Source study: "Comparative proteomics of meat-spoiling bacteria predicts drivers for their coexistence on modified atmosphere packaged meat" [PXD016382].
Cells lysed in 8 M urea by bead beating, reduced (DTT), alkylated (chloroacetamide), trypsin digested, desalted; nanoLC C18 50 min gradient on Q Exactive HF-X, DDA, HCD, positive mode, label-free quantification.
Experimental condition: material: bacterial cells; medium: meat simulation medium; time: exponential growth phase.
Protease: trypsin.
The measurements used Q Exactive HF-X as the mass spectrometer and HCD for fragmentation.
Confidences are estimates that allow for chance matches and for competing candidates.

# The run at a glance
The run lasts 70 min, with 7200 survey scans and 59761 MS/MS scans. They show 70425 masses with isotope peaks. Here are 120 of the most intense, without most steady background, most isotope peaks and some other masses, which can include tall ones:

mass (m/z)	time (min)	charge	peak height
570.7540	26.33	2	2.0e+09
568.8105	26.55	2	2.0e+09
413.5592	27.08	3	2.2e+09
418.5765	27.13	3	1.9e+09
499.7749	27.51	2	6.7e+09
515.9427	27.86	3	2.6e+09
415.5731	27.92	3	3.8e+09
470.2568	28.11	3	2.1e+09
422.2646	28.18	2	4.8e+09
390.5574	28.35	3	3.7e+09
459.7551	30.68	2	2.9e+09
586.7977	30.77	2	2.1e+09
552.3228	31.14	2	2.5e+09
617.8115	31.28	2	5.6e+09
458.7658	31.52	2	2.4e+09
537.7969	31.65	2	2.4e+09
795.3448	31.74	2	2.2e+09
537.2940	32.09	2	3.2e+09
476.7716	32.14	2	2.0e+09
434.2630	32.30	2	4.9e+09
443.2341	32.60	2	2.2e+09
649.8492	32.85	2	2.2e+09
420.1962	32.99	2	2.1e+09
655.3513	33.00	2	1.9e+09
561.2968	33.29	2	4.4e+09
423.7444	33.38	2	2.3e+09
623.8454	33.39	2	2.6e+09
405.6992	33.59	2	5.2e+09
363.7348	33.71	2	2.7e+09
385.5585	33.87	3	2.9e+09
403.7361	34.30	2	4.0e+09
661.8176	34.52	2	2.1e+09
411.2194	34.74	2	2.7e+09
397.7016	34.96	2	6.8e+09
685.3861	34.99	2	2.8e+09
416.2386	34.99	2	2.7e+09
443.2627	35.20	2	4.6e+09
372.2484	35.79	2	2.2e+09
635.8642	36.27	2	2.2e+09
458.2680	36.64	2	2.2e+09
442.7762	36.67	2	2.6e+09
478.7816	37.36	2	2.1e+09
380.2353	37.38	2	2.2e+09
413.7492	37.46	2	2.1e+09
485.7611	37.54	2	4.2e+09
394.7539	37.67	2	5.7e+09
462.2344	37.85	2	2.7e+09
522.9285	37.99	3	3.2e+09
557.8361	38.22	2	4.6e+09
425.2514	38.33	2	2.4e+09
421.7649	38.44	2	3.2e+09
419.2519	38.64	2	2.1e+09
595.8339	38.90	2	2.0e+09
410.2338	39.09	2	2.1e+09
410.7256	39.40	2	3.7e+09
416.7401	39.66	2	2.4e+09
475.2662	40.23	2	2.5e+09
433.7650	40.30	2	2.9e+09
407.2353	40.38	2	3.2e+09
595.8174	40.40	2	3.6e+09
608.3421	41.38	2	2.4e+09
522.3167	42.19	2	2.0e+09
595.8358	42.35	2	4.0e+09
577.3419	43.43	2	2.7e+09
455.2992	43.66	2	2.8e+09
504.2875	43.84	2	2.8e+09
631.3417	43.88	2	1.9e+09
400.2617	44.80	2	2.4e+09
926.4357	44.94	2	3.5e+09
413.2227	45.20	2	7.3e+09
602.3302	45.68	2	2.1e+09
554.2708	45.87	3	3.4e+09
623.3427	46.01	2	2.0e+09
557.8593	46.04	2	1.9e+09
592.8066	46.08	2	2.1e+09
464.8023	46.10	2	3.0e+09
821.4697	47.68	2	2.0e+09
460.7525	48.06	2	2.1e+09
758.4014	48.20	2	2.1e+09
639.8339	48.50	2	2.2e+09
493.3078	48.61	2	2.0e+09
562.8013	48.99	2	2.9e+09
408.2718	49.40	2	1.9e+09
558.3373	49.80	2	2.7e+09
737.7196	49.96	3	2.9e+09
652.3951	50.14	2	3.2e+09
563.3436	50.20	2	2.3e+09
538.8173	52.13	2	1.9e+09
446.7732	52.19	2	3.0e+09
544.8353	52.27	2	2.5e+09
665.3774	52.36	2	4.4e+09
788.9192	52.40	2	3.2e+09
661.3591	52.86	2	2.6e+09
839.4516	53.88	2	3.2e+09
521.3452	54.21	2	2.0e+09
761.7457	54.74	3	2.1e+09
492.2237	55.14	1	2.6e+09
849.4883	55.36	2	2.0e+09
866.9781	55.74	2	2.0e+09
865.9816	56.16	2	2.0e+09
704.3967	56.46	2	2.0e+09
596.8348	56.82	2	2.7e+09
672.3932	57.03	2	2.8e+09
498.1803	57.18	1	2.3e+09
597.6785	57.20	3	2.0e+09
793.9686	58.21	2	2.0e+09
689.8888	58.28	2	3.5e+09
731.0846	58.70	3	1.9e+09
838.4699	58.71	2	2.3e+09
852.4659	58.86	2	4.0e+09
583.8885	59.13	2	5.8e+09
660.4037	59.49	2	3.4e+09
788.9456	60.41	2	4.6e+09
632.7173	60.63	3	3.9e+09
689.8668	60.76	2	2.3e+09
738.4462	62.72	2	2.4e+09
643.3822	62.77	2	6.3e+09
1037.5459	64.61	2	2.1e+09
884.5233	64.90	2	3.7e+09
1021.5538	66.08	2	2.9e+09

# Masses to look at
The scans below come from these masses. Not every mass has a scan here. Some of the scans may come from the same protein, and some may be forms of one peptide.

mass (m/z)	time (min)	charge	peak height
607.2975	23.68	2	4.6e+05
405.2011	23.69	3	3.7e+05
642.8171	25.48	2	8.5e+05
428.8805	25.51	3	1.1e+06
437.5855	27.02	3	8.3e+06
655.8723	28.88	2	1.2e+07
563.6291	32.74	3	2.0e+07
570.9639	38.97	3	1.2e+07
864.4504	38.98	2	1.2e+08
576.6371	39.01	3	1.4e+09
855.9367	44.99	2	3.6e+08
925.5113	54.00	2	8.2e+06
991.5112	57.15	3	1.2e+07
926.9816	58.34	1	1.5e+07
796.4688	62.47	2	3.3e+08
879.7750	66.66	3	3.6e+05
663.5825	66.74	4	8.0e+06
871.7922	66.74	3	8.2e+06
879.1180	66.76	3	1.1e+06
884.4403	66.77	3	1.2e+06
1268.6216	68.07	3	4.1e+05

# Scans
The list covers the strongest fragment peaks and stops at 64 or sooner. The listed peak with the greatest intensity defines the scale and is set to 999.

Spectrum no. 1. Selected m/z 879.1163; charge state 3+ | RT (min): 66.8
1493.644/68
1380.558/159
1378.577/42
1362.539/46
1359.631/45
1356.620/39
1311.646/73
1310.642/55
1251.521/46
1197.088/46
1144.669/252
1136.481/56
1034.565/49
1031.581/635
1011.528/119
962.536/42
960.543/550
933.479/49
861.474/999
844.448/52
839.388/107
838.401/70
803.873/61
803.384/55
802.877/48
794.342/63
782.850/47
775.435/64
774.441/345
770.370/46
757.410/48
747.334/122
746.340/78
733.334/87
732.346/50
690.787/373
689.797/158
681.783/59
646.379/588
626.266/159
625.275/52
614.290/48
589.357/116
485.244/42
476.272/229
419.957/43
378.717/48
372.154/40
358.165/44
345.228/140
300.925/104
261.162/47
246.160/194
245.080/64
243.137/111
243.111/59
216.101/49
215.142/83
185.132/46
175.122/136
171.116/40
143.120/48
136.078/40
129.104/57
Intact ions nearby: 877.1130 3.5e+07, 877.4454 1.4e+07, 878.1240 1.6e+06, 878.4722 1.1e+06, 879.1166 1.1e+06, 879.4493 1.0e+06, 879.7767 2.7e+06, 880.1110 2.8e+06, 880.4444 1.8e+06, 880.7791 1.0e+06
Fragment assignments:
175.122  y1 +R
246.160  y2 +A
345.228  y3 +V
476.272  y4 +M
589.357  y5 +L
646.379  y6 +G
774.441  y7 +Q
861.474  y8 +S
960.543  y9 +V
1031.581  y10 +A
1144.669  y11 +L
933.479  y17^2
1011.528  y19^2 +GV
243.137  b2 +IE
485.244  b4 +NQ
614.290  b5 +E
770.370  b7 +GV
757.410  y7-NH3
844.448  y8-NH3
215.142  a2
143.120  int AV-CO
171.116  int AV
185.132  int LA
216.101  int SQ
243.111  int NQ
245.080  int DE
358.165  int IDE
372.154  int ENQ
Match: IENQEGVDNIDEILAVSQGLMVAR with a sodium ion in place of a proton (+21.982 Da) (unlocalised) (0.90)
Protein: Pyruvate kinase (pyk, A0A1D2LXA8)

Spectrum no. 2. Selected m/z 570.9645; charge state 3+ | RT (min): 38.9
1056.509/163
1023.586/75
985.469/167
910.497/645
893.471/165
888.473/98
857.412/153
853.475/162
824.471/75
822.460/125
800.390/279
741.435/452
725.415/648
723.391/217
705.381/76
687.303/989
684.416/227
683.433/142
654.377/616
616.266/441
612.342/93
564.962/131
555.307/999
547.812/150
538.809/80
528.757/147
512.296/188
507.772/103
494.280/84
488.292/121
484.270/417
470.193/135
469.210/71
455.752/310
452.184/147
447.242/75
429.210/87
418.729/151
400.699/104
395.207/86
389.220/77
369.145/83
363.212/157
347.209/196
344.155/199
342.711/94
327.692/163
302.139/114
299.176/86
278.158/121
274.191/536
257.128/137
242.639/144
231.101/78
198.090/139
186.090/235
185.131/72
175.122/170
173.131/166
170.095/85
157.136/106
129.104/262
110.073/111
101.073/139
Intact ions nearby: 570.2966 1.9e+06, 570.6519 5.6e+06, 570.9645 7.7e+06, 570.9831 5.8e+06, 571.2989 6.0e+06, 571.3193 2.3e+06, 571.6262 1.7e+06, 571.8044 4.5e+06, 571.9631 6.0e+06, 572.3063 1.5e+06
Fragment assignments:
175.122  y1 +R
347.209  y3 +TA
484.270  y4 +H
242.639  y4^2
555.307  y5 +A
278.158  y5^2
654.377  y6 +V
327.692  y6^2
725.415  y7 +A
363.212  y7^2
853.475  y8 +Q
910.497  y9 +G
455.752  y9^2
1023.586  y10 +I
512.296  y10^2
547.812  y11^2 +A
612.342  y12^2 +E
418.729  y8-NH3^2
893.471  y9-NH3
447.242  y9-NH3^2
538.809  y11-H2O^2
369.145  b4-H2O
470.193  b5-H2O
564.962  prec-H2O^3
157.136  int AI-CO
185.131  int AI
186.090  int GQ
231.101  int TE
257.128  int GQA
299.176  int IGQ
302.139  int TEA
101.073  imm(Q)
110.073  imm(H)
Match: [Gln->pyro-Glu]-QSSTTEAIGQAVAHTAR (0.90)
Protein: Pyruvate kinase (pyk, A0A1D2LXA8)
Likely interfering peptide: TVGHVTQVM[Oxidation]GPVVDVR (3+), giving y2 274.191, y3 389.220, b4 395.207, y4 488.292, b5 494.280, y6 684.416, b7 723.391, y7 741.435, b8 822.460, y8 888.473

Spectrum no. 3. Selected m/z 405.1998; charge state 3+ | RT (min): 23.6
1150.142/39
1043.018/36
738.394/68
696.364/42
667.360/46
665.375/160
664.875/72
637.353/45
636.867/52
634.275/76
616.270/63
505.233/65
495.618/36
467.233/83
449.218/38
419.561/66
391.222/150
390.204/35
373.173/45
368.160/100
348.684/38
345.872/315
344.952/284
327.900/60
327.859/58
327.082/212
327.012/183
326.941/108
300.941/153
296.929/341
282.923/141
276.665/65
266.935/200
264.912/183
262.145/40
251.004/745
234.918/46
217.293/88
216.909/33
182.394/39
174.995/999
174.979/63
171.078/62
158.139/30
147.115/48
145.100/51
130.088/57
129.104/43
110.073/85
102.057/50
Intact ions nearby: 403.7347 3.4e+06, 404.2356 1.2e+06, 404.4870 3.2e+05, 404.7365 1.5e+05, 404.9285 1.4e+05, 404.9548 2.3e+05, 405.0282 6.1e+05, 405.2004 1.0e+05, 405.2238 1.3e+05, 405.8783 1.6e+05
Fragment assignments:
147.115  y1 +K
262.145  y2 +D
390.204  y3 +Q
505.233  y4 +D
634.275  y5 +E
368.160  b3 +TEH
467.233  b4 +V
129.104  y1-H2O
130.088  y1-NH3
373.173  y3-NH3
616.270  y5-H2O
449.218  b4-H2O
102.057  imm(E)
110.073  imm(H)
Match: TEHVIEDQDK (0.90)
Protein: Pyruvate kinase (pyk, A0A1D2LXA8)

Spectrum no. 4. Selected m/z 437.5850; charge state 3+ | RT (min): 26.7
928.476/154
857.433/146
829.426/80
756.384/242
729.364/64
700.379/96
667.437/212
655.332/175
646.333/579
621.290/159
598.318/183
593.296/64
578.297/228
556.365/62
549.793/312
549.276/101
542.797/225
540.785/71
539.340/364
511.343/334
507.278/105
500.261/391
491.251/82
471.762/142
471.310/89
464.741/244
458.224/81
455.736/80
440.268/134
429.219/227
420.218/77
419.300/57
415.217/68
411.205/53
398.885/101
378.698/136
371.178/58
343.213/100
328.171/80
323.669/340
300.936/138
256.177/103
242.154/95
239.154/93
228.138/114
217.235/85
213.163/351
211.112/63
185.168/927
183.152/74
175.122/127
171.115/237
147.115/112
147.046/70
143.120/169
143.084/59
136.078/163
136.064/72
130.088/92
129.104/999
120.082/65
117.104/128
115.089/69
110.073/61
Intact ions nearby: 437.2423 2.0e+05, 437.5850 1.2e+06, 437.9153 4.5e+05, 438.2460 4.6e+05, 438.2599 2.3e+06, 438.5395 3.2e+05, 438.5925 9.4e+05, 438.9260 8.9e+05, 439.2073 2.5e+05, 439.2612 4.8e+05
Fragment assignments:
175.122  y1 +R
598.318  y5
655.332  y6 +G
328.171  y6^2
756.384  y7 +T
378.698  y7^2
857.433  y8 +T
429.219  y8^2
928.476  y9 +A
464.741  y9^2
500.261  y10^2 +A
549.793  y11^2 +V
213.163  b2 +VI
420.218  y8-H2O^2
455.736  y9-H2O^2
491.251  y10-H2O^2
540.785  y11-H2O^2
185.168  a2
242.154  int VAA
110.073  imm(H)
Match: VIVAATTGGH[Carbamidomethyl]TAR (0.70)
Protein: Pyruvate kinase (pyk, A0A1D2LXA8), if the peptide is right

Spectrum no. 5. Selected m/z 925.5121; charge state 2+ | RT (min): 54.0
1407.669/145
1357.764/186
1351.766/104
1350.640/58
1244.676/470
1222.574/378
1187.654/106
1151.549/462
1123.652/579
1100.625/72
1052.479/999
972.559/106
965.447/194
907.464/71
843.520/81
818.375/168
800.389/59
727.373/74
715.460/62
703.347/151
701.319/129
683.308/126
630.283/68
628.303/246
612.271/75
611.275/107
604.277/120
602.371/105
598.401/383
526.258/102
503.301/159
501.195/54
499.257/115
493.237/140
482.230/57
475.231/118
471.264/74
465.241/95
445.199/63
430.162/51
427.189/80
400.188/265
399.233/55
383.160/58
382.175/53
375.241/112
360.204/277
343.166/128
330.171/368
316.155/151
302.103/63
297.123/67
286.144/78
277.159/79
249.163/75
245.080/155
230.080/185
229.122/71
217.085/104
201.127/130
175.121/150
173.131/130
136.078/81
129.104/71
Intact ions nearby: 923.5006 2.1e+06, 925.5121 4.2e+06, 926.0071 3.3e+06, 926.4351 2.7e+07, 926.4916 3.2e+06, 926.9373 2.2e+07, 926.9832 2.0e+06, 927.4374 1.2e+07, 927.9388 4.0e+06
Fragment assignments:
598.401  y5
1123.652  y10
1351.766  y12 +EV
230.080  b2 +[Carbamidomethyl]-GD
343.166  b3 +L
400.188  b4 +G
499.257  b5 +V
628.303  b6 +E
727.373  b7 +V
129.104  y1-H2O
382.175  b4-H2O
471.264  a5
286.144  int DLG
427.189  int PAEE
526.258  int PAEEV
Match: [Carbamidomethyl]-GDLGVEVPAEEVPIIQK (0.20); alternatively GD[Carbamidomethyl]LGVEVPAEEVPIIQK (0.10)
These differ only in where the modification sits.
Protein: Pyruvate kinase (pyk, A0A1D2LXA8), if the peptide is right

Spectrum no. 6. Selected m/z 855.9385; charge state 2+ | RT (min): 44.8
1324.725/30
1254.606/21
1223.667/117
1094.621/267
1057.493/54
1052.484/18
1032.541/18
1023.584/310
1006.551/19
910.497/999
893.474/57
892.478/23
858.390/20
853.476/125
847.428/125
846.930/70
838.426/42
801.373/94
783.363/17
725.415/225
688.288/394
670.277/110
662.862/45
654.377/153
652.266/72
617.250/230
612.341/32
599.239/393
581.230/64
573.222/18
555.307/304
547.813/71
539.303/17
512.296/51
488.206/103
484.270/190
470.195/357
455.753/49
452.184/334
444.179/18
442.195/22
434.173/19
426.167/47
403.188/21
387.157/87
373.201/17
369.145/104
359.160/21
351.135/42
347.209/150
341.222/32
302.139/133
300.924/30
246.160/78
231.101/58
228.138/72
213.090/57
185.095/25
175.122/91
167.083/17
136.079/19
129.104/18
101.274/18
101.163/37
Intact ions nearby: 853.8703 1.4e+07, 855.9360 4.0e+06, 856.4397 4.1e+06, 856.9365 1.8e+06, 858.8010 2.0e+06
The same neutral mass as scan 2, at another charge, but 6 min later. The peaks in common include that scan's y7, y8, y9, y9^2, y10, y10^2, y11^2 and y12^2.
Fragment assignments:
175.122  y1 +R
246.160  y2 +A
347.209  y3 +T
484.270  y4 +H
555.307  y5 +A
654.377  y6 +V
725.415  y7 +A
853.476  y8 +Q
910.497  y9 +G
455.753  y9^2
1023.584  y10 +I
512.296  y10^2
1094.621  y11 +A
547.813  y11^2
1223.667  y12 +E
612.341  y12^2
1324.725  y13 +T
662.862  y13^2
387.157  b4
488.206  b5 +T
617.250  b6 +E
688.288  b7 +A
801.373  b8 +I
858.390  b9 +G
1057.493  b11 +QA
893.474  y9-NH3
1006.551  y10-NH3
539.303  y11-NH3^2
369.145  b4-H2O
470.195  b5-H2O
599.239  b6-H2O
670.277  b7-H2O
783.363  b8-H2O
359.160  a4
846.930  prec-H2O^2
847.428  prec-NH3^2
213.090  int TE-H2O
231.101  int TE
302.139  int TEA
403.188  int TTEA
Match: [Gln->pyro-Glu]-QSSTTEAIGQAVAHTAR (0.99)
Protein: Pyruvate kinase (pyk, A0A1D2LXA8)

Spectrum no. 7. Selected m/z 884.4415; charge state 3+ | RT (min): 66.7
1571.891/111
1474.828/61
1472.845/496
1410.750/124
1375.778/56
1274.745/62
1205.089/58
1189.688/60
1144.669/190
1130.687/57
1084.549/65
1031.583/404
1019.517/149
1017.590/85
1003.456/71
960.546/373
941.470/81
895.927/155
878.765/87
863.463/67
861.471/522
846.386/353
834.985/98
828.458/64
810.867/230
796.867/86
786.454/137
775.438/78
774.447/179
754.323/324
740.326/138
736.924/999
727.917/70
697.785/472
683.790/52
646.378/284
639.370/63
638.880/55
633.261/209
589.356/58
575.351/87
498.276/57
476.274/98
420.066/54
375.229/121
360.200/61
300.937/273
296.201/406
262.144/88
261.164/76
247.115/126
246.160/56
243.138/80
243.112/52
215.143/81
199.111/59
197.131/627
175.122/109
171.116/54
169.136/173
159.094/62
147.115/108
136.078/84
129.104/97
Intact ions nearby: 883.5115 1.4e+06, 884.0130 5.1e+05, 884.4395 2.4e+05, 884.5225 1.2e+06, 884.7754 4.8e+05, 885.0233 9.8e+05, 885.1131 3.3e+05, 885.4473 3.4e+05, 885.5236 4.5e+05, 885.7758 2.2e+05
Against scan 1, this peptide measures about 15.98 Da heavier. Recurring here: that scan's y4, y5, y6, y7, y8, y9, y10 and y11. Shifted by that mass, divided by the ion's charge: that scan's y17^2 to 941.470, y19^2 to 1019.517.
Fragment assignments:
175.122  y1 +R
246.160  y2 +A
476.274  y4 +MV
589.356  y5 +L
646.378  y6 +G
774.447  y7 +Q
861.471  y8 +S
960.546  y9 +V
1031.583  y10 +A
1144.669  y11 +L
941.470  y17^2
1019.517  y19^2 +GV
1205.089  y22^2 +NQE
243.138  b2 +IE
215.143  a2
878.765  prec-NH3^3
Match: IENQEGVDNIDEILAVSQGLMVAR plus a calcium ion in place of two protons (+37.947 Da), site not determined (0.90)
Protein: Pyruvate kinase (pyk, A0A1D2LXA8)

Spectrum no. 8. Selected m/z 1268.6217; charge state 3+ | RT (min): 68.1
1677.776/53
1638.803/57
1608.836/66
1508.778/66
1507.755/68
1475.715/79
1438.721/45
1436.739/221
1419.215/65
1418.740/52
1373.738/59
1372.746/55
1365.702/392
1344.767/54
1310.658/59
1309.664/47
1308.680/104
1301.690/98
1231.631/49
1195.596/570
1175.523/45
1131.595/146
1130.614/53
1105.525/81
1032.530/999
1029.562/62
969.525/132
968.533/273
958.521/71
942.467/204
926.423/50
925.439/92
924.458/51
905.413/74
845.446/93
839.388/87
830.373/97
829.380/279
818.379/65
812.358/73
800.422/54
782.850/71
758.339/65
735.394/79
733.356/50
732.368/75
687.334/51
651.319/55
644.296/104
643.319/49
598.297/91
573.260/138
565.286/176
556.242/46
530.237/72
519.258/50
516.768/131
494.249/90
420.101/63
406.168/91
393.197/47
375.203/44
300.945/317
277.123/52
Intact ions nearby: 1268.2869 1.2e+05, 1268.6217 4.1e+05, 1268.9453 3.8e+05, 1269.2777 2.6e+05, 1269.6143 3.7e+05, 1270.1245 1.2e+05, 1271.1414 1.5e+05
Fragment assignments:
393.197  y3 +M[Oxidation]AR
494.249  y4 +T
565.286  y5 +A
735.394  y7 +AV
1032.530  y10 +PAE
516.768  y10^2
1195.596  y11 +Y
598.297  y11^2
1308.680  y12 +L
1365.702  y13 +G
1436.739  y14 +A
1608.836  y16 +TA
573.260  b6
644.296  b7 +A
758.339  b8 +N
829.380  b9 +A
942.467  b10 +I
1105.525  b11 +Y
1677.776  b17
968.533  y10-CH4SO
1131.595  y11-CH4SO
1372.746  y14-CH4SO
1418.740  y14-H2O
812.358  b9-NH3
924.458  b10-H2O
925.439  b10-NH3
1373.738  y14-CH4SO iso1
Match: AEASDVANAIYDGTDAIMLSGETAAGLYPAEAVATM[Oxidation]AR selected as M+1 (0.90)
Protein: Pyruvate kinase (pyk, A0A1D2LXA8)

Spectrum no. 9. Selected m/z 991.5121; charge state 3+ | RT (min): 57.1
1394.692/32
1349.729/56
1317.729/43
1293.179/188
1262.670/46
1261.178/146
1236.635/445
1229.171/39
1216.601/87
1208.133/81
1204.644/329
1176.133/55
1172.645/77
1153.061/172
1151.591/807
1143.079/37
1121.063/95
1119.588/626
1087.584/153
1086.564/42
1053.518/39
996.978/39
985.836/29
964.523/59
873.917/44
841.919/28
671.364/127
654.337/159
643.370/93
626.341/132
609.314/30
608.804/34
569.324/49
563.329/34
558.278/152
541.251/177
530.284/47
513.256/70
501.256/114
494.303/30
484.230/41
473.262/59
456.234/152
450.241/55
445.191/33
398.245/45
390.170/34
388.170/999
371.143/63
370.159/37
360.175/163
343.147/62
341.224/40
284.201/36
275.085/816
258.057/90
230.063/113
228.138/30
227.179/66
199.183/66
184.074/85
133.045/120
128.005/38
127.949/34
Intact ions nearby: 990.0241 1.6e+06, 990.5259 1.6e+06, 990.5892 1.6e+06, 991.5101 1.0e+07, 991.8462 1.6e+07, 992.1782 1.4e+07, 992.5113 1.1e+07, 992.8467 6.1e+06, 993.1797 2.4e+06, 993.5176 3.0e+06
Fragment assignments:
1216.601  y10
608.804  y10^2
996.978  y17^2
1053.518  y18^2 +I
1151.591  y20^2 +PV
1208.133  y21^2 +L
1236.635  y22^2 +G
1293.179  y23^2 +L
1349.729  y24^2 +L
275.085  b2 +C[Carbamidomethyl]N
388.170  b3 +L
501.256  b4 +L
558.278  b5 +G
671.364  b6 +L
964.523  y8-H2O
1119.588  y20-CH4SO^2
1143.079  y20-NH3^2
1176.133  y21-CH4SO^2
1204.644  y22-CH4SO^2
1261.178  y23-CH4SO^2
1317.729  y24-CH4SO^2
258.057  b2-NH3
370.159  b3-H2O
371.143  b3-NH3
484.230  b4-NH3
541.251  b5-NH3
654.337  b6-NH3
133.045  a1
360.175  a3
473.262  a4
530.284  a5
643.370  a6
985.836  prec-NH3^3
199.183  int LL-CO
227.179  int LL
228.138  int NL
284.201  int LLG
341.224  int NLL
398.245  int NLLG
Match: C[Carbamidomethyl]NLLGLPVITATQM[Oxidation]LDSM[Oxidation]QNNPRPTR (0.90)
Protein: Pyruvate kinase (pyk, A0A1D2LXA8)

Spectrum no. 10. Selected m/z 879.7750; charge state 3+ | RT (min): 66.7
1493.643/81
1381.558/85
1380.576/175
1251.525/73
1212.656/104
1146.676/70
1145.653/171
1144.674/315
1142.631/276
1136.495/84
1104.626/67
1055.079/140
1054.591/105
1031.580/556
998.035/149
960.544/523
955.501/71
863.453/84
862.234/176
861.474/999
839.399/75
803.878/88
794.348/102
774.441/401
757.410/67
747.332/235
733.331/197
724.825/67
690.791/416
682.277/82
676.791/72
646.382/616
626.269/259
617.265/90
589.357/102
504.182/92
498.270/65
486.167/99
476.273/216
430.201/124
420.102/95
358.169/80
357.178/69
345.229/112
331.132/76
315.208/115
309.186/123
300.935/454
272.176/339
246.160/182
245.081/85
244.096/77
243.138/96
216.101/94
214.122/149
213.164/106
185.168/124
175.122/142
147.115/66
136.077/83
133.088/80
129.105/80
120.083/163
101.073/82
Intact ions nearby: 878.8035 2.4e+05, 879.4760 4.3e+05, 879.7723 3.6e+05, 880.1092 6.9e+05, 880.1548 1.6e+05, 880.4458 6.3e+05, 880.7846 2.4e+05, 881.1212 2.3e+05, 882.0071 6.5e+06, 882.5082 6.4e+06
Relative to scan 1, this peptide measures about 1.98 Da heavier. The peaks in common include that scan's y4, y5, y6, y7, y8, y9, y10 and y11.
Fragment assignments:
175.122  y1 +R
246.160  y2 +A
345.229  y3 +V
476.273  y4 +M
589.357  y5 +L
646.382  y6 +G
774.441  y7 +Q
861.474  y8 +S
960.544  y9 +V
1031.580  y10 +A
1144.674  y11 +L
243.138  b2 +IE
357.178  b3 +N
1136.495  b10
1251.525  b11 +D
1380.576  b12 +E
1493.643  b13 +I
757.410  y7-NH3
216.101  int SQ
244.096  int EN
245.081  int DE
358.169  int IDE
101.073  imm(Q)
Match: IENQEGVDNIDEILAVSQGLMVAR plus an aluminium ion in place of three protons (+23.958 Da), site not determined (0.90)
Protein: Pyruvate kinase (pyk, A0A1D2LXA8)

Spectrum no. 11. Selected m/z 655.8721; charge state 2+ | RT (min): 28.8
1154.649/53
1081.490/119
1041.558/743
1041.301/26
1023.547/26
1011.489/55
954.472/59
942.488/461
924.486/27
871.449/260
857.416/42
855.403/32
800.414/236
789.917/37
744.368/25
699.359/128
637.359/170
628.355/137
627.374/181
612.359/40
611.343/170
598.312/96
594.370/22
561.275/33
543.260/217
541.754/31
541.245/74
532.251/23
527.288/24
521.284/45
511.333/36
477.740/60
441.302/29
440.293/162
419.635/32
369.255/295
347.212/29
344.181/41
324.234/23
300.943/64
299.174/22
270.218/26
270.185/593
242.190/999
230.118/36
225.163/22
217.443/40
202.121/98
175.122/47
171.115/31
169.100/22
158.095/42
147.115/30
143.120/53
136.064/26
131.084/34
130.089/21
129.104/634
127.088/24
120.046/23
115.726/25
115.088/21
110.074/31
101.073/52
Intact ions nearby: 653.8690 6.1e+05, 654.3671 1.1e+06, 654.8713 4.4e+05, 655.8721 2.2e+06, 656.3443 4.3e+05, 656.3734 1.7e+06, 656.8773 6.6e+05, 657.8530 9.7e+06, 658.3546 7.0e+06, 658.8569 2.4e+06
Fragment assignments:
175.122  y1 +R
347.212  y3 +TA
598.312  y6 +GGH
699.359  y7 +T
800.414  y8 +T
871.449  y9 +A
942.488  y10 +A
1041.558  y11 +V
521.284  y11^2
1154.649  y12 +I
270.185  b2 +[Carbamidomethyl]-VI
369.255  b3 +V
440.293  b4 +A
511.333  b5 +A
158.095  y1-NH3
924.486  y10-H2O
1023.547  y11-H2O
594.370  b6-H2O
129.104  a1
242.190  a2
143.120  int VA-CO
171.115  int VA
110.074  imm(H)
Match: [Carbamidomethyl]-VIVAATTGGHTAR (0.80)
Protein: Pyruvate kinase (pyk, A0A1D2LXA8), if the peptide is right

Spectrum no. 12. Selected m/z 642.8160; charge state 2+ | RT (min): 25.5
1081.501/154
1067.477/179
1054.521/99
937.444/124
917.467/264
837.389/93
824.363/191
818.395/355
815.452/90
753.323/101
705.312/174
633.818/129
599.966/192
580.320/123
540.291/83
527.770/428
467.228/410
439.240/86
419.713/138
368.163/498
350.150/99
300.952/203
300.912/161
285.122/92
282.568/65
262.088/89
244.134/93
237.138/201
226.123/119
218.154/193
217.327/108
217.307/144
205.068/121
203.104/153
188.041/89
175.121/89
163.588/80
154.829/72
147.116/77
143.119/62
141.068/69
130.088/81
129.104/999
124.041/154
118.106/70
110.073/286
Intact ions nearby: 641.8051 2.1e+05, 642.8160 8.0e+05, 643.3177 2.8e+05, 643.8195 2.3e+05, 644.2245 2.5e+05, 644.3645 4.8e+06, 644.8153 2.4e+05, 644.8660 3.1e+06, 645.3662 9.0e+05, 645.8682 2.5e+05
Against scan 3, this peptide measures about 71.04 Da heavier. The peaks in common include that scan's b3 and b4. Shifted by that mass: that scan's y1 to 218.154 (y2 here), y5 to 705.312 (y6 here).
Fragment assignments:
218.154  y2 +KA
705.312  y6
818.395  y7 +I
917.467  y8 +V
1054.521  y9 +H
527.770  y9^2
368.163  b3 +TEH
467.228  b4 +V
580.320  b5 +I
824.363  b7 +ED
1067.477  b9 +QD
350.150  b3-H2O
203.104  a2
633.818  prec-H2O^2
237.138  int HV
244.134  int DK
110.073  imm(H)
Match: TEHVIEDQDKA (0.99)
Protein: Pyruvate kinase (pyk, A0A1D2LXA8)

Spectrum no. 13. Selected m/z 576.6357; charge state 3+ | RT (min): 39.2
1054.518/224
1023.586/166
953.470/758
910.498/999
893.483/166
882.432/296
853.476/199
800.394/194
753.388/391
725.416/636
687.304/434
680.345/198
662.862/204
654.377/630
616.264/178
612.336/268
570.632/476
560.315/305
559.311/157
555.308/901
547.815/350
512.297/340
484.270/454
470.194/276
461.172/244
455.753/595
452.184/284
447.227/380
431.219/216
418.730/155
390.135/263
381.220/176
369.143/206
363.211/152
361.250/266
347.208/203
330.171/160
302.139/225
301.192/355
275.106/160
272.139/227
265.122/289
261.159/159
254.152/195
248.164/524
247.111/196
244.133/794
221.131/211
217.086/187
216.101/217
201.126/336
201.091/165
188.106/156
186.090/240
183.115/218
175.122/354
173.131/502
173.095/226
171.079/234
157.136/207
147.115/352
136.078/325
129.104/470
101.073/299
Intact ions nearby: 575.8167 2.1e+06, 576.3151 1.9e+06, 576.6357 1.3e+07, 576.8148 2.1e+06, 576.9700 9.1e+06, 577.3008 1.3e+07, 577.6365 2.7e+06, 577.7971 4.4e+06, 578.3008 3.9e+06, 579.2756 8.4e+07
Compared with scan 2, the neutral mass is about 17.01 Da heavier. The peaks in common include that scan's y7^2, y8, y9, y9^2, y10, y10^2, y11^2 and y12^2.
Fragment assignments:
175.122  y1 +R
347.208  y3 +TA
484.270  y4 +H
555.308  y5 +A
654.377  y6 +V
725.416  y7 +A
363.211  y7^2
853.476  y8 +Q
910.498  y9 +G
455.753  y9^2
1023.586  y10 +I
512.297  y10^2
547.815  y11^2 +A
612.336  y12^2 +E
662.862  y13^2 +T
216.101  b2 +QS
418.730  y8-NH3^2
616.264  b6-H2O
687.304  b7-H2O
800.394  b8-H2O
101.073  a1
188.106  a2
570.632  prec-H2O^3
173.095  int TA
186.090  int GQ
201.091  int EA
302.139  int TEA
Match: QSSTTEAIGQAVAHTAR (0.99)
Protein: Pyruvate kinase (pyk, A0A1D2LXA8)

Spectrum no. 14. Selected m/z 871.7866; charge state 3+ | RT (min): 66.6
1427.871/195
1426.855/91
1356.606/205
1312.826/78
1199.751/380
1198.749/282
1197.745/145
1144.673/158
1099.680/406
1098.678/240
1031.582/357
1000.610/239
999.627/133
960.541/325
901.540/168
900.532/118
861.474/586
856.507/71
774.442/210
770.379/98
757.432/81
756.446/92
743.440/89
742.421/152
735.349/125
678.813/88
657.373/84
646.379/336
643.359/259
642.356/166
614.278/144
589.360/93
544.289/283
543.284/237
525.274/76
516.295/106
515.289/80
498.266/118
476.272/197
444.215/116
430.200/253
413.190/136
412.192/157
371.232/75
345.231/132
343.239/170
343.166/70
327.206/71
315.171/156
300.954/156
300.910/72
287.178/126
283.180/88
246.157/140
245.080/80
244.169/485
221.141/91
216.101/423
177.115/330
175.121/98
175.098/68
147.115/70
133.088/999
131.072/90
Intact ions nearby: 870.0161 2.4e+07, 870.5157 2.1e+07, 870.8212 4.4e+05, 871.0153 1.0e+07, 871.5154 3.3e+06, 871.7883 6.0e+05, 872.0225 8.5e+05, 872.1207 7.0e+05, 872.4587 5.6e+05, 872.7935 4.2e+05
Against scan 1, this peptide measures about 21.99 Da lighter. Shared peaks include that scan's y4, y5, y6, y7, y8, y9, y10 and y11.
Fragment assignments:
175.121  y1 +R
246.157  y2 +A
345.231  y3 +V
476.272  y4 +M
589.360  y5 +L
646.379  y6 +G
774.442  y7 +Q
861.474  y8 +S
960.541  y9 +V
1031.582  y10 +A
516.295  y10^2
1144.673  y11 +L
770.379  b7
1356.606  b12
742.421  y14-H2O^2
315.171  int VSQ
343.166  int DNI
371.232  int LAVS
Match: IENQEGVDNIDEILAVSQGLMVAR (0.90)
Protein: Pyruvate kinase (pyk, A0A1D2LXA8)

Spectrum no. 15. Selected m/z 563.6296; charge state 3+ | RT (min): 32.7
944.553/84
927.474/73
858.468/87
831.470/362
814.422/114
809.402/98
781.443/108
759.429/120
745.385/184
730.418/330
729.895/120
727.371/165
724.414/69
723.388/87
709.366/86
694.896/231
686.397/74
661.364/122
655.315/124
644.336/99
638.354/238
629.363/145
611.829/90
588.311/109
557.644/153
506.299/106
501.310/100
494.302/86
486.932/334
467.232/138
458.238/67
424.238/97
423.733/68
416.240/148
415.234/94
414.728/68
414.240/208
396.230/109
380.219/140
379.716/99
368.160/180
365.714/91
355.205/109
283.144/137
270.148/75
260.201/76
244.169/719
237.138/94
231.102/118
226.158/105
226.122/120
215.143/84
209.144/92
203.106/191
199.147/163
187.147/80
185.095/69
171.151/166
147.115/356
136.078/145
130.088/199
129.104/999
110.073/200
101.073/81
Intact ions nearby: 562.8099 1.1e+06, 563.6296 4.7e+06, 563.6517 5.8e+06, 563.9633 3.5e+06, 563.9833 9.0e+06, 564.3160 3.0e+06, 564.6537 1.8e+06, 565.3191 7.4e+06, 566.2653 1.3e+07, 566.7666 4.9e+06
Relative to scan 12, this peptide measures about 404.25 Da heavier. Recurring here: scan 12's b3 and b4. Moved by the same mass, divided by the ion's charge: scan 12's y9^2 to 729.895 (y12^2 here).
Fragment assignments:
147.115  y1 +K
260.201  y2 +L
494.302  y4 +AY
611.829  y10^2
661.364  y11^2 +V
729.895  y12^2 +H
486.932  y12^3
231.102  b2 +TE
368.160  b3 +H
467.232  b4 +V
709.366  b6 +IE
129.104  y1-H2O
130.088  y1-NH3
203.106  a2
101.073  imm(Q)
110.073  imm(H)
136.078  imm(Y)
Match: TEHVIEDQDKAYLK (0.90)
Protein: Pyruvate kinase (pyk, A0A1D2LXA8)

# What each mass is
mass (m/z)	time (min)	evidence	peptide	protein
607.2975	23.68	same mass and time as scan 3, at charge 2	TEHVIEDQDK	pyk
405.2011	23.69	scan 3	TEHVIEDQDK	pyk
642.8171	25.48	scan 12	TEHVIEDQDKA	pyk
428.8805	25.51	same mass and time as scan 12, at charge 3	TEHVIEDQDKA	pyk
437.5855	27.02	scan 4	VIVAATTGGH[Carbamidomethyl]TAR (uncertain)	pyk, if the peptide is right
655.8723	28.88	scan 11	[Carbamidomethyl]-VIVAATTGGHTAR (uncertain)	pyk, if the peptide is right
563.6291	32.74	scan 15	TEHVIEDQDKAYLK	pyk
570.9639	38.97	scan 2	[Gln->pyro-Glu]-QSSTTEAIGQAVAHTAR	pyk
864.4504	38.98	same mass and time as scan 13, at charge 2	QSSTTEAIGQAVAHTAR	pyk
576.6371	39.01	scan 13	QSSTTEAIGQAVAHTAR	pyk
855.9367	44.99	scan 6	[Gln->pyro-Glu]-QSSTTEAIGQAVAHTAR	pyk
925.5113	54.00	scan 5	[Carbamidomethyl]-GDLGVEVPAEEVPIIQK (only a guess)	pyk, if the peptide is right
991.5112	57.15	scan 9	C[Carbamidomethyl]NLLGLPVITATQM[Oxidation]LDSM[Oxidation]QNNPRPTR	pyk
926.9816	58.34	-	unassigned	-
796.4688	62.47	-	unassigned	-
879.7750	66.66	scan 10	IENQEGVDNIDEILAVSQGLMVAR with an aluminium ion in place of three protons (+23.958 Da) (unlocalised)	pyk
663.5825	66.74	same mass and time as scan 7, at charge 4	IENQEGVDNIDEILAVSQGLMVAR + a calcium ion in place of two protons (+37.947 Da) (site open)	pyk
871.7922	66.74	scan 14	IENQEGVDNIDEILAVSQGLMVAR	pyk
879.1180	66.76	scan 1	IENQEGVDNIDEILAVSQGLMVAR plus a sodium ion in place of a proton (+21.982 Da), site not determined	pyk
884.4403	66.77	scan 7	IENQEGVDNIDEILAVSQGLMVAR plus a calcium ion in place of two protons (+37.947 Da), site not determined	pyk
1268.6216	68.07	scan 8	AEASDVANAIYDGTDAIMLSGETAAGLYPAEAVATM[Oxidation]AR selected as M+1	pyk

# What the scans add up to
- Scans 1, 2, 3, 6, 7, 8, 9, 10, 12, 13, 14 and 15: 7 peptides of Pyruvate kinase (pyk, A0A1D2LXA8). These scans cover residues 222-245, 268-331, 336-349 and 353-369 of its 474 residues. Scans 4, 5 and 11 may belong here too.